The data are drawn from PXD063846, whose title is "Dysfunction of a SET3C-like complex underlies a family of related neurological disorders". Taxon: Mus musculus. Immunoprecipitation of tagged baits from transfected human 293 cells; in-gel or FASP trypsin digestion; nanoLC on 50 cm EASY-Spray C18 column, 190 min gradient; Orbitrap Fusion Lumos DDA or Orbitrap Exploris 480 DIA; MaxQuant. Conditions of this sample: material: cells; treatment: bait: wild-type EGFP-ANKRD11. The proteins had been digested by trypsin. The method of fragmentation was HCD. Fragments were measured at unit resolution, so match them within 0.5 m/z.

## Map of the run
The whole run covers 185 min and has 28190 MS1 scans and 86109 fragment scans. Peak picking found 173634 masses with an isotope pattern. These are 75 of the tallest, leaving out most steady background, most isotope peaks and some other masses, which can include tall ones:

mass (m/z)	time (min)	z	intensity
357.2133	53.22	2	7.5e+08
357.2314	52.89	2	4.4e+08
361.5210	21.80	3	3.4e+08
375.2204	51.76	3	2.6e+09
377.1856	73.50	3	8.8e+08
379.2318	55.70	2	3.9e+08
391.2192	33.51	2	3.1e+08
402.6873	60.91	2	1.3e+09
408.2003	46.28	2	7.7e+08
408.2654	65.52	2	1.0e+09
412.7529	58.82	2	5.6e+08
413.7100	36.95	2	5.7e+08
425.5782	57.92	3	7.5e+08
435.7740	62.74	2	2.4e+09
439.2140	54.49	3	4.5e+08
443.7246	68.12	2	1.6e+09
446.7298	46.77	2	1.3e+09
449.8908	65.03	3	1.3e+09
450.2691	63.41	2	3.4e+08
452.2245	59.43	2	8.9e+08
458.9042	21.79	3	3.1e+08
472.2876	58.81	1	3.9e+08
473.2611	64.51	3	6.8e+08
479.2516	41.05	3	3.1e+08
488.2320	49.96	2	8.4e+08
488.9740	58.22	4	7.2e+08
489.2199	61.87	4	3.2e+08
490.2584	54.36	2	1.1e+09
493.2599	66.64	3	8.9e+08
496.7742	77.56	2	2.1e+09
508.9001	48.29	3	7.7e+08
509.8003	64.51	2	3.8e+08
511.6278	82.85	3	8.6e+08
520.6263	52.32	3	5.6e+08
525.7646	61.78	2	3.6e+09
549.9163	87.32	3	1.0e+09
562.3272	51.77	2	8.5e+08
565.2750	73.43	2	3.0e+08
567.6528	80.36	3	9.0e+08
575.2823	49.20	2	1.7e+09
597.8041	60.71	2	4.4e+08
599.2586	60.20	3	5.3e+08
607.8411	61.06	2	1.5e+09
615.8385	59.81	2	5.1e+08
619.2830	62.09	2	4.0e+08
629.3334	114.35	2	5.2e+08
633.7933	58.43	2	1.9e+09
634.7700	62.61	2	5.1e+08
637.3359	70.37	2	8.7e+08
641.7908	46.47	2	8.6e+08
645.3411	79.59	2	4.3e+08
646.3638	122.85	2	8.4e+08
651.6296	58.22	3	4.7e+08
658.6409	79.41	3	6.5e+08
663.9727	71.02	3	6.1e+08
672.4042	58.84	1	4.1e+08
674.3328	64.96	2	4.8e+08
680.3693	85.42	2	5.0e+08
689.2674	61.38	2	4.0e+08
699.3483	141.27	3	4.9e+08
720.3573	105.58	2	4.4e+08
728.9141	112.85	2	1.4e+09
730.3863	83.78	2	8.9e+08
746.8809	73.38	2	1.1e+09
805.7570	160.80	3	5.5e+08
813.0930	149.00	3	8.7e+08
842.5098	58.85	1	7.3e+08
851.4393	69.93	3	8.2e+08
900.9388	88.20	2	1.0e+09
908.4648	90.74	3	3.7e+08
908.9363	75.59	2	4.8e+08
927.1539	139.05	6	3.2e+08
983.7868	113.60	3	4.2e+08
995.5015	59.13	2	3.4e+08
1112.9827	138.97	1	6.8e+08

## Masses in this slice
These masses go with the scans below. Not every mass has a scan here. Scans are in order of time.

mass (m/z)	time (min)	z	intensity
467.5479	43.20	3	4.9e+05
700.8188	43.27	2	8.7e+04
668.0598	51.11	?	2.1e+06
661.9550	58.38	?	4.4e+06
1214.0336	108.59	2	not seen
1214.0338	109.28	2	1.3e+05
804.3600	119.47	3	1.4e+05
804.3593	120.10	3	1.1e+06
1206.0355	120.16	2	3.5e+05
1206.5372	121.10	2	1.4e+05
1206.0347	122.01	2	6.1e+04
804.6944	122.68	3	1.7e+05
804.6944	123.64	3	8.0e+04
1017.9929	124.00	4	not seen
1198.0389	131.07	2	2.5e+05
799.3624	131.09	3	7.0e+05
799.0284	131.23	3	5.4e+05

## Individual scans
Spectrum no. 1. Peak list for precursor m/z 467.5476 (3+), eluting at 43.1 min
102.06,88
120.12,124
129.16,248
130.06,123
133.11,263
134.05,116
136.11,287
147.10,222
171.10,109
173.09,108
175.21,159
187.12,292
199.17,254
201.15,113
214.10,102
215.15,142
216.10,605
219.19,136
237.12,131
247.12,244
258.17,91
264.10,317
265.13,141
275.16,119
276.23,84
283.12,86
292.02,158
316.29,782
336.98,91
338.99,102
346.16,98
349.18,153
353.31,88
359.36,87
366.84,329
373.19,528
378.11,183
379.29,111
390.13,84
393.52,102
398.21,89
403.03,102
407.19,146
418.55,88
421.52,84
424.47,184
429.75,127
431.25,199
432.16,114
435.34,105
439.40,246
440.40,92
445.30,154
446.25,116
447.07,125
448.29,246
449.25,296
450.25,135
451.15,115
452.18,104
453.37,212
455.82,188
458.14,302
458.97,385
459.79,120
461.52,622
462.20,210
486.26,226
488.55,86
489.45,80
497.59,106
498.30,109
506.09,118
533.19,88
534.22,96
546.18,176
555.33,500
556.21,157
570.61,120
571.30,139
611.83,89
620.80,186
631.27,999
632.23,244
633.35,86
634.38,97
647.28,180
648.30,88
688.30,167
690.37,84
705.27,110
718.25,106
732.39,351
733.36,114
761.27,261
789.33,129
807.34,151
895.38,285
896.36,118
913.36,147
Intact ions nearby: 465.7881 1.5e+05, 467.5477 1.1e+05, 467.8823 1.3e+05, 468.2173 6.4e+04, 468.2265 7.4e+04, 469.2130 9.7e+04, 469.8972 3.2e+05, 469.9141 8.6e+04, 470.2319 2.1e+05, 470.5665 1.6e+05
Explained peaks: 349.18: y3, 534.22: y4, 631.27: y5, 316.29: y5++, 732.39: y6, 366.84: y6++, 895.38: y7, 448.29: y7++, 555.33: y9++, 620.80: y10++, 292.02: b2, 407.19: b3, 506.09: b4, 264.10: a2, 175.21: y1 or y3++, 461.52: parent-H2O+++, 136.11: Imm-Y, 632.23: y5 13C, 733.36: y6 13C, 896.36: y7 13C
Top candidate: C(+57.02)MDVYTPK(+57.02)SSR
Confidence: moderate
Alternative assignments: n/a

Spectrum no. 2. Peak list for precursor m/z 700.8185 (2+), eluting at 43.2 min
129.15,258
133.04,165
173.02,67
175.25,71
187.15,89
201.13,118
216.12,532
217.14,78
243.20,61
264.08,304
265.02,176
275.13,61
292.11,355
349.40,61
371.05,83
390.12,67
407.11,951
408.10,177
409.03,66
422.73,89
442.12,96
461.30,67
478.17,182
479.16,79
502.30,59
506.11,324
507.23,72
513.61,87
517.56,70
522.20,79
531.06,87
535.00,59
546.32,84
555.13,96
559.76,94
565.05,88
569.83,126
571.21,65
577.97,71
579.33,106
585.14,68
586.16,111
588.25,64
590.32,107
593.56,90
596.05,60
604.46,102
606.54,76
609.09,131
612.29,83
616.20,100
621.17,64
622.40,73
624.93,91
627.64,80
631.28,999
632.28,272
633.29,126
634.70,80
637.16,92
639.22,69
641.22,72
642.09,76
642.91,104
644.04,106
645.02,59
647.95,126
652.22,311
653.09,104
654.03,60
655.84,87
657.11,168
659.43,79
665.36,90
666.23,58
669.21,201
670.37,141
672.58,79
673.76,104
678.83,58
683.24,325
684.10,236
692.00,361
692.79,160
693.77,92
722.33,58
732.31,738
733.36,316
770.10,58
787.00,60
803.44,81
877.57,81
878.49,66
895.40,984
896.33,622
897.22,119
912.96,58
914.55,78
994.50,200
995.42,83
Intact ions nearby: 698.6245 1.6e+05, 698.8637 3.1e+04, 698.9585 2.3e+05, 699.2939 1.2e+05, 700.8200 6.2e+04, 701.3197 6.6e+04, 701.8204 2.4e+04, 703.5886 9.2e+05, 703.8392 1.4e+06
Explained peaks: 631.28: y5, 732.31: y6, 895.40: y7, 994.50: y8, 292.11: b2, 407.11: b3, 506.11: b4, 669.21: b5, 770.10: b6, 133.04: a1, 264.08: a2, 478.17: a4, 641.22: a5, 692.00: parent-H2O++, 408.10: b3 13C, 507.23: b4 13C, 632.28: y5 13C, 733.36: y6 13C, 896.33: y7 13C, 995.42: y8 13C
Top candidate: C(+57.02)MDVYTPK(+57.02)SSR
Confidence: moderate
Alternative assignments: n/a

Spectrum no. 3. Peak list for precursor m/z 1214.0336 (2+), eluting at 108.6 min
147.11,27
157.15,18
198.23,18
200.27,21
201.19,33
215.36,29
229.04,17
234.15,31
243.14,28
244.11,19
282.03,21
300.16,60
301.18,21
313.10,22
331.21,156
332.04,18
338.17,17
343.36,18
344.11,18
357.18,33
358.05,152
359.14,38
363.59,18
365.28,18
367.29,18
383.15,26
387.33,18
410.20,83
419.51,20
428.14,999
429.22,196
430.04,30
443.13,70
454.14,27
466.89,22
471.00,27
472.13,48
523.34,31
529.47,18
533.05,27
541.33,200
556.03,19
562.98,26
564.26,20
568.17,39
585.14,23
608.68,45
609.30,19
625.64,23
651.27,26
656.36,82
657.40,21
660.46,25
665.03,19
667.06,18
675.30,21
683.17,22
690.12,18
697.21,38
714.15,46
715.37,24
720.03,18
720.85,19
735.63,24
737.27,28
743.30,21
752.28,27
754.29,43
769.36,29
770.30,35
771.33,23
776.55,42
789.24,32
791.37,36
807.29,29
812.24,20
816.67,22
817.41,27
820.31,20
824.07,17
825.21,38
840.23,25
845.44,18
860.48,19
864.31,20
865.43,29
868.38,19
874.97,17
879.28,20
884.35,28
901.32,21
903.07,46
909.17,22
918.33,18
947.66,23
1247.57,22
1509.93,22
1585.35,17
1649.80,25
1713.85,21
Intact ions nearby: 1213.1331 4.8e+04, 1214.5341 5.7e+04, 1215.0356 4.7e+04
Explained peaks: 147.11: y1, 234.15: y2, 331.21: y3, 428.14: y4, 541.33: y5, 656.36: y6, 769.36: y7, 884.35: y8, 1247.57: y11, 1713.85: y15, 243.14: b2, 358.05: b3, 585.14: b5, 771.33: b7, 313.10: y3-H2O, 410.20: y4-H2O, 523.34: y5-H2O, 568.17: b5-NH3, 697.21: b6-NH3, 754.29: b7-NH3, 901.32: b8-NH3, 743.30: a7, 359.14: b3 13C, 429.22: y4 13C, 657.40: y6 13C
Top candidate: IEDLNEGM(+15.99)DFDTM(+15.99)DIDLPPSK
Confidence: very strong
Alternative assignments: n/a

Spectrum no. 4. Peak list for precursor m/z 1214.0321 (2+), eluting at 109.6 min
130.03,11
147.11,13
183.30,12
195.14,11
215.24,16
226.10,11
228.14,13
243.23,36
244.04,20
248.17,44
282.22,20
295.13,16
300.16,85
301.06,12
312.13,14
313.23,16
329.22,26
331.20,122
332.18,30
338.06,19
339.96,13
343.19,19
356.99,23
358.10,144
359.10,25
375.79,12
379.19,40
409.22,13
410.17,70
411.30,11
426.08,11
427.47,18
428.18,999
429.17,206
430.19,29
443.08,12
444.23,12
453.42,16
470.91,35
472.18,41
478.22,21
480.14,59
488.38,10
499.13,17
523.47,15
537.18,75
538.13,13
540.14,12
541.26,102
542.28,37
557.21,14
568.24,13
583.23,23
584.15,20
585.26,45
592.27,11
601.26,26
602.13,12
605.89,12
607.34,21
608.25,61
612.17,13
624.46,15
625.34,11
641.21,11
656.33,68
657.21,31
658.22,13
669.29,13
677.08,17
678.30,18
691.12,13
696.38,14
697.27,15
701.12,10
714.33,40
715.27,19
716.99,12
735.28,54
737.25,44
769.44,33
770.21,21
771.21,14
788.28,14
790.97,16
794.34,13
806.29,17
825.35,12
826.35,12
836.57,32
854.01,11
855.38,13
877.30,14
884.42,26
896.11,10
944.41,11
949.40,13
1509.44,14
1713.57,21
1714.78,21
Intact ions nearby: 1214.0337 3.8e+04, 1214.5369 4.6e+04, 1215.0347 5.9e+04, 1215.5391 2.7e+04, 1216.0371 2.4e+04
Same precursor as scan 3. Shared peaks include that scan's b5, y3, y4, y5, y6, y7, y8 and y15.
Explained peaks: 331.20: y3, 428.18: y4, 541.26: y5, 656.33: y6, 769.44: y7, 884.42: y8, 1713.57: y15, 243.23: b2, 358.10: b3, 585.26: b5, 714.33: b6, 410.17: y4-H2O, 359.10: b3 13C, 411.30: y4-H2O 13C, 429.17: y4 13C, 542.28: y5 13C, 657.21: y6 13C, 715.27: b6 13C
Top candidate: IEDLNEGM(+15.99)DFDTM(+15.99)DIDLPPSK
Confidence: very strong
Alternative assignments: n/a

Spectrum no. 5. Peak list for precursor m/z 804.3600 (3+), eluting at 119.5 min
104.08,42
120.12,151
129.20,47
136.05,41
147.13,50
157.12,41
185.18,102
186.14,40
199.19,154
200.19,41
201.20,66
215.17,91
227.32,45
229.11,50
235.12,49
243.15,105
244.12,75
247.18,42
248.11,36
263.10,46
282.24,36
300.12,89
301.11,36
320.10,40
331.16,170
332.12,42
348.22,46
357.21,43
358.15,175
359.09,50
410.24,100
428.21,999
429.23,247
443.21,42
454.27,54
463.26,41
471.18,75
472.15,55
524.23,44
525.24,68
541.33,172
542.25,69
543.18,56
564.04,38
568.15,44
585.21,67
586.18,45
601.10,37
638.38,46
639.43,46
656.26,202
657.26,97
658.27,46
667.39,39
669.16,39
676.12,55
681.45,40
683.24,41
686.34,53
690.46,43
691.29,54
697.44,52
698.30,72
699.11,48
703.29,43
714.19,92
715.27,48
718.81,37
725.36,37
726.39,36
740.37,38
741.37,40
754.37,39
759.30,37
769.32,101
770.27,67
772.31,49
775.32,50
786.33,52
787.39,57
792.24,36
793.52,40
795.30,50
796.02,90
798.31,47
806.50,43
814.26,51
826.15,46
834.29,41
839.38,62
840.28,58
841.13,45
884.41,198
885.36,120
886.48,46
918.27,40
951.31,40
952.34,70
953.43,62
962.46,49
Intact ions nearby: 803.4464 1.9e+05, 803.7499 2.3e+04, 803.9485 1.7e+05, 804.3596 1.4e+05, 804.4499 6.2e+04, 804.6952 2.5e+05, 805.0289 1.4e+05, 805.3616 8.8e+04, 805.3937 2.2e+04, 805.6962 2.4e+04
Compared with scan 4, the neutral mass is about 15.99 Da lighter. Shared peaks include scan 4's b5, b6, y3, y4, y5, y6, y7 and y8.
Explained peaks: 147.13: y1, 331.16: y3, 428.21: y4, 541.33: y5, 656.26: y6, 769.32: y7, 884.41: y8, 243.15: b2, 358.15: b3, 471.18: b4, 585.21: b5, 714.19: b6, 918.27: b8, 410.24: y4-H2O, 104.08: Imm-M, 120.12: Imm-F, 359.09: b3 13C, 429.23: y4 13C, 542.25: y5 13C, 657.26: y6 13C, 715.27: b6 13C, 885.36: y8 13C
Top candidate: IEDLNEGM(+15.99)DFDTMDIDLPPSK
Confidence: moderate
Alternative assignments: IEDLNEGMDFDTM(+15.99)DIDLPPSK (very weak)
Too few site-determining ions to place the modification firmly.

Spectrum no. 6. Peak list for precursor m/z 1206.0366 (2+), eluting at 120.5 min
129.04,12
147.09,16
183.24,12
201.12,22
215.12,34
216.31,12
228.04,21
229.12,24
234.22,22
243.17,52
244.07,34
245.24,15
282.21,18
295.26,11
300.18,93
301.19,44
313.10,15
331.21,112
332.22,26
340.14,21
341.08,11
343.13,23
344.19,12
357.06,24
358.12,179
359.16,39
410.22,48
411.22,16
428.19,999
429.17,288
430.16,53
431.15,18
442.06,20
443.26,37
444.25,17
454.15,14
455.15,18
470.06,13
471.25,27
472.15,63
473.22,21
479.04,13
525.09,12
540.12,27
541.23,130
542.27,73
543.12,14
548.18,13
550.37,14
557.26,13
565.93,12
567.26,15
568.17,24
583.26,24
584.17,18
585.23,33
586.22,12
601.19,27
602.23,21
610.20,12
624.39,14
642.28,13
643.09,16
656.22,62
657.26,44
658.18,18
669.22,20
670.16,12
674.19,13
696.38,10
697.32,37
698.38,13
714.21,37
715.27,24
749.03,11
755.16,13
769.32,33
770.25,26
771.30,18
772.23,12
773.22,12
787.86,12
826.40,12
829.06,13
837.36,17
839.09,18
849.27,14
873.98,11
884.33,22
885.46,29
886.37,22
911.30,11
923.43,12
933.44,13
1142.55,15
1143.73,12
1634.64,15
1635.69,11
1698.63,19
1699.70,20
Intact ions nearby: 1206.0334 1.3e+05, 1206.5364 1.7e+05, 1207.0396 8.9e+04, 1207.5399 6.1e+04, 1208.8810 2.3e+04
Relative to scan 4, the neutral mass is about 15.99 Da lighter. Recurring here: that scan's b5, b6, y3, y4, y5, y6, y7 and y8.
Explained peaks: 234.22: y2, 331.21: y3, 428.19: y4, 541.23: y5, 656.22: y6, 769.32: y7, 884.33: y8, 243.17: b2, 358.12: b3, 471.25: b4, 585.23: b5, 714.21: b6, 410.22: y4-H2O, 340.14: b3-H2O, 568.17: b5-NH3, 697.32: b6-NH3, 215.12: a2, 443.26: a4, 359.16: b3 13C, 429.17: y4 13C, 586.22: b5 13C, 698.38: b6-NH3 13C
Top candidate: IEDLNEGM(+15.99)DFDTMDIDLPPSK
Confidence: moderate
Alternative assignments: IEDLNEGMDFDTM(+15.99)DIDLPPSK (very weak)
Too few site-determining ions to place the modification firmly.

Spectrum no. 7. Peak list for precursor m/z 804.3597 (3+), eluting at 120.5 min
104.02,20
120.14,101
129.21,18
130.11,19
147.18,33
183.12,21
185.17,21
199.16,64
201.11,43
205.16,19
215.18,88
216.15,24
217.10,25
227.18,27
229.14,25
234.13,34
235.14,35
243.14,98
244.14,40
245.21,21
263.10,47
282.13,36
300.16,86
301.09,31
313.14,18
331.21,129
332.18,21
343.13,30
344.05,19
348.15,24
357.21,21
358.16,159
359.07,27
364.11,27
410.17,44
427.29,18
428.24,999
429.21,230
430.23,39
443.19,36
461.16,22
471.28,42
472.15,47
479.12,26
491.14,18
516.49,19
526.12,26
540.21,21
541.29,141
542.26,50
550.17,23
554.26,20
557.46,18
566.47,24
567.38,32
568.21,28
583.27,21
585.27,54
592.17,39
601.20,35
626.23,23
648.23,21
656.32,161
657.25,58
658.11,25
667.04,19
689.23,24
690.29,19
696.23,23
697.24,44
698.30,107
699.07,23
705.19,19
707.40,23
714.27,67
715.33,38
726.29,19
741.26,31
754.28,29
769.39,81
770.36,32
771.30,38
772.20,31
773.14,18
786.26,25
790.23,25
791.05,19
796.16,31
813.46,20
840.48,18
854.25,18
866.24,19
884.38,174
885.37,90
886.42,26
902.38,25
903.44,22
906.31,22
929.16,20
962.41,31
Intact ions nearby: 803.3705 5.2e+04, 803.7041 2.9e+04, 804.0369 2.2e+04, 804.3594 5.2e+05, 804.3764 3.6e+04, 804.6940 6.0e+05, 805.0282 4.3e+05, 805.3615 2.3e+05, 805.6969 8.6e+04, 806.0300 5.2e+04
Relative to scan 4, the neutral mass is about 15.99 Da lighter. Shared peaks include scan 4's b3, b5, b6, y3, y4, y5, y6 and y7.
Explained peaks: 147.18: y1, 234.13: y2, 331.21: y3, 428.24: y4, 541.29: y5, 656.32: y6, 769.39: y7, 698.30: y12++, 243.14: b2, 358.16: b3, 471.28: b4, 585.27: b5, 714.27: b6, 771.30: b7, 902.38: b8, 217.10: y2-NH3, 697.24: b6-NH3, 754.28: b7-NH3, 884.38: y8 or b8-H2O, 120.14: Imm-F, 359.07: b3 13C, 429.21: y4 13C, 542.26: y5 13C, 657.25: y6 13C, 715.33: b6 13C, 770.36: y7 13C
Top candidate: IEDLNEGMDFDTM(+15.99)DIDLPPSK
Confidence: strong
Alternative assignments: IEDLNEGM(+15.99)DFDTMDIDLPPSK (very weak)
Too few site-determining ions to place the modification firmly.

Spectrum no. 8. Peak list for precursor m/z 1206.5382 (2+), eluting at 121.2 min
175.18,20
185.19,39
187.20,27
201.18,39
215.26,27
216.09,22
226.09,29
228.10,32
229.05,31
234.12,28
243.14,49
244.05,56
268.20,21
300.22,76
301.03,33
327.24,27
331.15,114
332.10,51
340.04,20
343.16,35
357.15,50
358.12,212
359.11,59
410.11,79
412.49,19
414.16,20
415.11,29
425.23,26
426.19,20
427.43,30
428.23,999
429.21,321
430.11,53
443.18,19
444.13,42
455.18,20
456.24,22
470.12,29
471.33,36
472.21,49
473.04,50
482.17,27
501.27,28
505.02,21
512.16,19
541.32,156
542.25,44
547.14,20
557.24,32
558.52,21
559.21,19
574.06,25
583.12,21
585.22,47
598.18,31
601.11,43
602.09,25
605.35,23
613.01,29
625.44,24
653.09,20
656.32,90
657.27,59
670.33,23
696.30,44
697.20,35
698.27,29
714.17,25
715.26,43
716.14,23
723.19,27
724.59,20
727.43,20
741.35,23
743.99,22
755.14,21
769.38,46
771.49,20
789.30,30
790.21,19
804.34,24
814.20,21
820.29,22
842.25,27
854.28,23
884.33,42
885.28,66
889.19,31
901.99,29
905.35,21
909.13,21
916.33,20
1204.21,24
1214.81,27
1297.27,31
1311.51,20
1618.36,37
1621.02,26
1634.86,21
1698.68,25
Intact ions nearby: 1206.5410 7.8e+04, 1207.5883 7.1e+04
Explained peaks: 234.12: y2, 331.15: y3, 428.23: y4, 541.32: y5, 656.32: y6, 769.38: y7, 243.14: b2, 358.12: b3, 471.33: b4, 585.22: b5, 410.11: y4-H2O, 340.04: b3-H2O, 696.30: b6-H2O, 885.28: b8-NH3, 443.18: a4, 557.24: a5, 359.11: b3 13C, 429.21: y4 13C, 542.25: y5 13C
Top candidate: IEDLNEGMDFDTM(+15.99)DIDLPPSK at M+1
Confidence: moderate
Alternative assignments: IEDLNEGM(+15.99)DFDTMDIDLPPSK at M+1 (very weak)
Too few site-determining ions to place the modification firmly.

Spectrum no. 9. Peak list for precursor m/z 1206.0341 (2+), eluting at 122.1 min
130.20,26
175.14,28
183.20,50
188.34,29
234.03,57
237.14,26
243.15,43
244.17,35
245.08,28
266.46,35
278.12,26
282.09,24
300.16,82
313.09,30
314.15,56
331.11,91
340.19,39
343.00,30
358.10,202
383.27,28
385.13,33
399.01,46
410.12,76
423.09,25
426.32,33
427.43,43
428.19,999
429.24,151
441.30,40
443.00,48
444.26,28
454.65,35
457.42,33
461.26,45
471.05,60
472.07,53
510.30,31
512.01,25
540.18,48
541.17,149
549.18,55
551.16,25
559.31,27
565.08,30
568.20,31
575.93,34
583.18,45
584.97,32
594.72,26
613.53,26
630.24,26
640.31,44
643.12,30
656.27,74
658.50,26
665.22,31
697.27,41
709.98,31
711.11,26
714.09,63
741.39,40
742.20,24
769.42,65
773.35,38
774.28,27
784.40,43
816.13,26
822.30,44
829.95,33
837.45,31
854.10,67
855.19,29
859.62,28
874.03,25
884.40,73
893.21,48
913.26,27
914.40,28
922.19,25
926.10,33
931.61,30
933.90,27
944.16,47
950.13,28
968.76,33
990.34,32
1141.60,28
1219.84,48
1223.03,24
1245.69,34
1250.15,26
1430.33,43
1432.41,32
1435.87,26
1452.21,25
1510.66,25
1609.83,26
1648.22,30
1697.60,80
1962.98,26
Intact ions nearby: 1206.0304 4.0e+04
The same neutral mass as scan 7, in a different charge state, but 2 min later. Shared peaks include scan 7's b2, b3, y2, y3, y4, y5, y6 and y7.
Explained peaks: 234.03: y2, 331.11: y3, 428.19: y4, 541.17: y5, 656.27: y6, 769.42: y7, 884.40: y8, 1697.60: y15, 243.15: b2, 358.10: b3, 313.09: y3-H2O, 314.15: y3-NH3, 410.12: y4-H2O, 340.19: b3-H2O, 568.20: b5-NH3, 697.27: b6-NH3, 429.24: y4 13C
Top candidate: IEDLNEGMDFDTM(+15.99)DIDLPPSK
Confidence: weak
Alternative assignments: IEDLNEGM(+15.99)DFDTMDIDLPPSK (very weak)
Too few site-determining ions to place the modification firmly.

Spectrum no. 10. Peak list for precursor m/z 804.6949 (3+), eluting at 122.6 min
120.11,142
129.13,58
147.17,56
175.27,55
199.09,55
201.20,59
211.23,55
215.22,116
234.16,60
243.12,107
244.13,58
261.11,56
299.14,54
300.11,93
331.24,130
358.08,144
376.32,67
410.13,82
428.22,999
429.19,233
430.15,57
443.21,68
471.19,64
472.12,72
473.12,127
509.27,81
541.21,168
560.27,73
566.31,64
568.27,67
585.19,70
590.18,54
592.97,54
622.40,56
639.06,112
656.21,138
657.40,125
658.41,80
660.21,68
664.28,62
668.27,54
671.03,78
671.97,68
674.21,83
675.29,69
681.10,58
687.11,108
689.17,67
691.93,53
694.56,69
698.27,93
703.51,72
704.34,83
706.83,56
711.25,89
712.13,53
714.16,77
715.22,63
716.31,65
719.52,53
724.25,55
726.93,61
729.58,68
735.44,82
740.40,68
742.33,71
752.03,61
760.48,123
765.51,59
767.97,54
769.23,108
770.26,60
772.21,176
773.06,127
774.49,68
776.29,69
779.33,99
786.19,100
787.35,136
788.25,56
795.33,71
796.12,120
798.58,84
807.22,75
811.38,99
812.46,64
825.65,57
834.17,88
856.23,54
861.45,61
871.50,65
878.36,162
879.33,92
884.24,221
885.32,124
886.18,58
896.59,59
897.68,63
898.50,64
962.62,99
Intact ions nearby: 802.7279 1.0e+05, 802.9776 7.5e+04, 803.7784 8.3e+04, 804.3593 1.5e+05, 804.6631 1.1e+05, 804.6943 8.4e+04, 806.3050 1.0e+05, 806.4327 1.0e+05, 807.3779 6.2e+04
Explained peaks: 147.17: y1, 234.16: y2, 331.24: y3, 428.22: y4, 541.21: y5, 656.21: y6, 769.23: y7, 698.27: y12++, 243.12: b2, 358.08: b3, 471.19: b4, 585.19: b5, 714.16: b6, 878.36: b15++, 410.13: y4-H2O, 884.24: y8 or b8-H2O, 798.58: parent-H2O+++, 120.11: Imm-F, 429.19: y4 13C, 770.26: y7 13C
Top candidate: IEDLNEGMDFDTM(+15.99)DIDLPPSK at M+1
Confidence: moderate
Alternative assignments: IEDLNEGM(+15.99)DFDTMDIDLPPSK at M+1 (very weak)
Too few site-determining ions to place the modification firmly.

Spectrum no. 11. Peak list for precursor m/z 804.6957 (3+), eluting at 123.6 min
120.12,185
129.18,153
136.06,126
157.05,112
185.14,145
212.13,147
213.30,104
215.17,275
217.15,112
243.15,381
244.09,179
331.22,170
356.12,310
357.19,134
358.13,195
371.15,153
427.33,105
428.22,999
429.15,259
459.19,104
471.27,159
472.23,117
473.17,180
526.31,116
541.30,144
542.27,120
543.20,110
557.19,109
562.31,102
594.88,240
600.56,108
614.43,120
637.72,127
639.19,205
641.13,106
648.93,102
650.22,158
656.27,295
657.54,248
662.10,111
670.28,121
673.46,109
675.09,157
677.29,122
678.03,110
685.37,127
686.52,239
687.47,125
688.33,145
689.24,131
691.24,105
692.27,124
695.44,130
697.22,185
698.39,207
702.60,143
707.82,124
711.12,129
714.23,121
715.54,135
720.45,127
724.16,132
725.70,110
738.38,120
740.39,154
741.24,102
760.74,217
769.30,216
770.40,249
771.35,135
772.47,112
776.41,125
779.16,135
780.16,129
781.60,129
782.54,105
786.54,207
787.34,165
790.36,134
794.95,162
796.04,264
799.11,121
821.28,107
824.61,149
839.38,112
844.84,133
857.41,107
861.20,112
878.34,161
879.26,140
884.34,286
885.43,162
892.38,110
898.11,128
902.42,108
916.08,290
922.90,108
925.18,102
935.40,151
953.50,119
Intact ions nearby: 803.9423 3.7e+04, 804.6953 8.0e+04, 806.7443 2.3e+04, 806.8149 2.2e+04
Explained peaks: 331.22: y3, 428.22: y4, 541.30: y5, 656.27: y6, 769.30: y7, 243.15: b2, 358.13: b3, 471.27: b4, 714.23: b6, 902.42: b8, 878.34: b15++, 884.34: y8 or b8-H2O, 120.12: Imm-F, 429.15: y4 13C
Top candidate: IEDLNEGMDFDTM(+15.99)DIDLPPSK at M+1
Confidence: strong
Alternative assignments: IEDLNEGM(+15.99)DFDTMDIDLPPSK at M+1 (very weak)
Too few site-determining ions to place the modification firmly.

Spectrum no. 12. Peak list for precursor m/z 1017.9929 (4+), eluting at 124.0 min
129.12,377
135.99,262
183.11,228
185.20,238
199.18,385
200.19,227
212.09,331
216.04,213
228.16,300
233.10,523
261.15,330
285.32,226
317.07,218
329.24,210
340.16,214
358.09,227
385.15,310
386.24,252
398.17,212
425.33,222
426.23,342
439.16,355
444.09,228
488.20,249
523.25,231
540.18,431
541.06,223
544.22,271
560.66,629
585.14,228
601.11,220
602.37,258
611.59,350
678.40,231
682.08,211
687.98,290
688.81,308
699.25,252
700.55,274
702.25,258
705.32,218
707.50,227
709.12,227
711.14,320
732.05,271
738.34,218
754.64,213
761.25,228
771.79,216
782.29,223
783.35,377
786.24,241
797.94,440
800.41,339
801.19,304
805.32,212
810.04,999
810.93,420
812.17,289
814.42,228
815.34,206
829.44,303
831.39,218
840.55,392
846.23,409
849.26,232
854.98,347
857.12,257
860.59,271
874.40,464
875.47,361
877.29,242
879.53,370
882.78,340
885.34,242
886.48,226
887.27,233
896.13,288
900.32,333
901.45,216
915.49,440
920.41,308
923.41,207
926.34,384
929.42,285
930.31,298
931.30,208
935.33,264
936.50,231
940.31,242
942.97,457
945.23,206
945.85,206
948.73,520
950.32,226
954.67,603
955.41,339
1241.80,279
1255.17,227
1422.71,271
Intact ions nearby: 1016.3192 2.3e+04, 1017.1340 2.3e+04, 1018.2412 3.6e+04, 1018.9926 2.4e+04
Explained peaks: 678.40: y5, 810.04: y15++, 860.59: y16++, 358.09: b3, 846.23: b8, 129.12: y1-H2O, 212.09: b2-H2O, 488.20: b4-NH3, 544.22: b5-H2O, 929.42: b9-H2O, 340.16: b3-H2O or y5++, 954.67: y28+++ or y18++, 135.99: Imm-Y
Top candidate: QTQFGGLNTPYPGGLNTPYPGGMTPGLMTPGTGELDM(+15.99)RK at M+1
Confidence: moderate
Alternative assignments: n/a

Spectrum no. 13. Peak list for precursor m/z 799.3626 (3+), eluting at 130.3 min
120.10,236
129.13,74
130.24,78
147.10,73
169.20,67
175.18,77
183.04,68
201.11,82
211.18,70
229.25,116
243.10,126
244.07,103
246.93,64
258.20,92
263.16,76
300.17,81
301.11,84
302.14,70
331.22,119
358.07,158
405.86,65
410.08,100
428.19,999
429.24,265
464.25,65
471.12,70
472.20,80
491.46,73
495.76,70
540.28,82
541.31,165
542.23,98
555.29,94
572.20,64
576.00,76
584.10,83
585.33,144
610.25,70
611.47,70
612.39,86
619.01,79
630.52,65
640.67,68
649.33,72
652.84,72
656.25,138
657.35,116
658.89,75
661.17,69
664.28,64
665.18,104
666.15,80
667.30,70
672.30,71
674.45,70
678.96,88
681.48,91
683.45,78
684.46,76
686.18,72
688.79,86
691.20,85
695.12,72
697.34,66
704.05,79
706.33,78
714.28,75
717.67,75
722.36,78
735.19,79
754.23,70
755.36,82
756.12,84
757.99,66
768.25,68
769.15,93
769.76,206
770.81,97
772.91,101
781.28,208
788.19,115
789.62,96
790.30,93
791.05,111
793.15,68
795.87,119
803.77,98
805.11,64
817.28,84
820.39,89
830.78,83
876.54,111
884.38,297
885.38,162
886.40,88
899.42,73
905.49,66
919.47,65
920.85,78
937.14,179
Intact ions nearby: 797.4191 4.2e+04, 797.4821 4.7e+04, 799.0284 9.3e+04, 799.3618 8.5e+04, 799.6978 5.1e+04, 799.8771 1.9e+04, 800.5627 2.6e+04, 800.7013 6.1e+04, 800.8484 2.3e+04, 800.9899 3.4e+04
Explained peaks: 147.10: y1, 331.22: y3, 428.19: y4, 541.31: y5, 656.25: y6, 243.10: b2, 358.07: b3, 471.12: b4, 585.33: b5, 714.28: b6, 884.38: y8 or b8-H2O, 120.10: Imm-F, 429.24: y4 13C
Top candidate: IEDLNEGMDFDTMDIDLPPSK at M+1
Confidence: very strong
Alternative assignments: n/a

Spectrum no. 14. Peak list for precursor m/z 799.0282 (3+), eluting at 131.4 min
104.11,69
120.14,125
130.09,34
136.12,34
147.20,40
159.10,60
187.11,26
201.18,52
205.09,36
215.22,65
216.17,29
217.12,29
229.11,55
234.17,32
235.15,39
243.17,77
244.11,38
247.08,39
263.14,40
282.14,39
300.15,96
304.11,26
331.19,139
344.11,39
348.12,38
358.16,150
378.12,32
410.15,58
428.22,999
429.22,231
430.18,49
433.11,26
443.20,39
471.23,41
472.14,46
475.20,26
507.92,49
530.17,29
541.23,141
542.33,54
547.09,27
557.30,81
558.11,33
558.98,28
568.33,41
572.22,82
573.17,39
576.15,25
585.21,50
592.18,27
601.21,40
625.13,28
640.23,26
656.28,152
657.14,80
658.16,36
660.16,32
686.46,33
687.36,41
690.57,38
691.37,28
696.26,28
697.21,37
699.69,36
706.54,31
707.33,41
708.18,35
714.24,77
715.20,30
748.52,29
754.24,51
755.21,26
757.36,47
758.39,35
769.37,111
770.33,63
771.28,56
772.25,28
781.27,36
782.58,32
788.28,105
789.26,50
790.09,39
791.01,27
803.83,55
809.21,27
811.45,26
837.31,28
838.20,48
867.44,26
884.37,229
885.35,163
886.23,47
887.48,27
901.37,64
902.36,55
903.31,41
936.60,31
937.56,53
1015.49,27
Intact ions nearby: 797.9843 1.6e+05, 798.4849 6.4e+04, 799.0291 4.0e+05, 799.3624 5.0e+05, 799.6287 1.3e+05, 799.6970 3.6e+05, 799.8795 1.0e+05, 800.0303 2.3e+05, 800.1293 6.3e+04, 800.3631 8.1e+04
Compared with scan 7, this peptide measures about 15.99 Da lighter. The peaks in common include that scan's b5, b6, y2, y3, y4, y5, y6 and y7.
Explained peaks: 234.17: y2, 331.19: y3, 428.22: y4, 541.23: y5, 656.28: y6, 769.37: y7, 884.37: y8, 1015.49: y9, 358.16: b3, 471.23: b4, 585.21: b5, 714.24: b6, 410.15: y4-H2O, 696.26: b6-H2O, 557.30: a5, 120.14: Imm-F, 429.22: y4 13C, 542.33: y5 13C, 657.14: y6 13C, 715.20: b6 13C, 770.33: y7 13C, 885.35: y8 13C
Top candidate: IEDLNEGMDFDTMDIDLPPSK
Confidence: very strong
Alternative assignments: n/a

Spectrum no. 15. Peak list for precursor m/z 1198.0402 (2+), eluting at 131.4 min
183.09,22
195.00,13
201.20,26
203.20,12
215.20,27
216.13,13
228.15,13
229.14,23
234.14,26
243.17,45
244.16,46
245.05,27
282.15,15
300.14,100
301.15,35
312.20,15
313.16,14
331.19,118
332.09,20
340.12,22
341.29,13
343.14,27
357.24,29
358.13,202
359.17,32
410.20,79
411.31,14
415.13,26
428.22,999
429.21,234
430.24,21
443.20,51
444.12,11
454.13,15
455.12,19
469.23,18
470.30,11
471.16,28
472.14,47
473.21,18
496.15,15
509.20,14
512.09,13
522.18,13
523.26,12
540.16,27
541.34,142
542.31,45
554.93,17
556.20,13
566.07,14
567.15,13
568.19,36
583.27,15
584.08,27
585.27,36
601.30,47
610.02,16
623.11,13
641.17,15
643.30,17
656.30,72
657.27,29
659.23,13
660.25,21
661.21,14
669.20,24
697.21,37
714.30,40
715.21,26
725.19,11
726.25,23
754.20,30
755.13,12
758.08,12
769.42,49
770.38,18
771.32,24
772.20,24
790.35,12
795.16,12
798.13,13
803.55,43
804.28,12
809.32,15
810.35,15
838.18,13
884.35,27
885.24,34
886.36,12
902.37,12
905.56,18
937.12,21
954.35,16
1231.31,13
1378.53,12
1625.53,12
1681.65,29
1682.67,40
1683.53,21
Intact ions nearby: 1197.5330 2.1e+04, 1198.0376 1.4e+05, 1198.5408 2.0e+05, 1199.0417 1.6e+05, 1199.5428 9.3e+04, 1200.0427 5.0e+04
The same neutral mass as scan 14, at another charge and at about the same time. Recurring here: that scan's b5, b6, y2, y3, y4, y5, y6 and y7.
Explained peaks: 234.14: y2, 331.19: y3, 428.22: y4, 541.34: y5, 656.30: y6, 769.42: y7, 1681.65: y15, 243.17: b2, 358.13: b3, 471.16: b4, 585.27: b5, 714.30: b6, 771.32: b7, 410.20: y4-H2O, 340.12: b3-H2O, 568.19: b5-NH3, 697.21: b6-NH3, 754.20: b7-NH3, 884.35: b8-H2O, 885.24: b8-NH3, 215.20: a2, 443.20: a4, 359.17: b3 13C, 411.31: y4-H2O 13C, 429.21: y4 13C, 542.31: y5 13C, 657.27: y6 13C, 755.13: b7-NH3 13C, 770.38: y7 13C, 886.36: b8-NH3 13C
Top candidate: IEDLNEGMDFDTMDIDLPPSK
Confidence: very strong
Alternative assignments: n/a

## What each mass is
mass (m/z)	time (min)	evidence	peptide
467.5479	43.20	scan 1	C(+57.02)MDVYTPK(+57.02)SSR (uncertain)
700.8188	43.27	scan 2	C(+57.02)MDVYTPK(+57.02)SSR (uncertain)
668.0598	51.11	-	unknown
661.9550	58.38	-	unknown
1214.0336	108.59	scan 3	IEDLNEGM(+15.99)DFDTM(+15.99)DIDLPPSK
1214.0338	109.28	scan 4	IEDLNEGM(+15.99)DFDTM(+15.99)DIDLPPSK
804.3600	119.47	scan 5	IEDLNEGM(+15.99)DFDTMDIDLPPSK (site uncertain)
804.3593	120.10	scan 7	IEDLNEGMDFDTM(+15.99)DIDLPPSK (site uncertain)
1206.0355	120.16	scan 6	IEDLNEGM(+15.99)DFDTMDIDLPPSK (site uncertain)
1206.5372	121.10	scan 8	IEDLNEGMDFDTM(+15.99)DIDLPPSK at M+1 (site uncertain)
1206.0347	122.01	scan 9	IEDLNEGMDFDTM(+15.99)DIDLPPSK (site uncertain)
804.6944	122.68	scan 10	IEDLNEGMDFDTM(+15.99)DIDLPPSK at M+1 (site uncertain)
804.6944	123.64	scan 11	IEDLNEGMDFDTM(+15.99)DIDLPPSK at M+1 (site uncertain)
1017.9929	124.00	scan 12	QTQFGGLNTPYPGGLNTPYPGGMTPGLMTPGTGELDM(+15.99)RK at M+1 (uncertain)
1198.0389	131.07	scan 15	IEDLNEGMDFDTMDIDLPPSK
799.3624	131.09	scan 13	IEDLNEGMDFDTMDIDLPPSK at M+1
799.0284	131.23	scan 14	IEDLNEGMDFDTMDIDLPPSK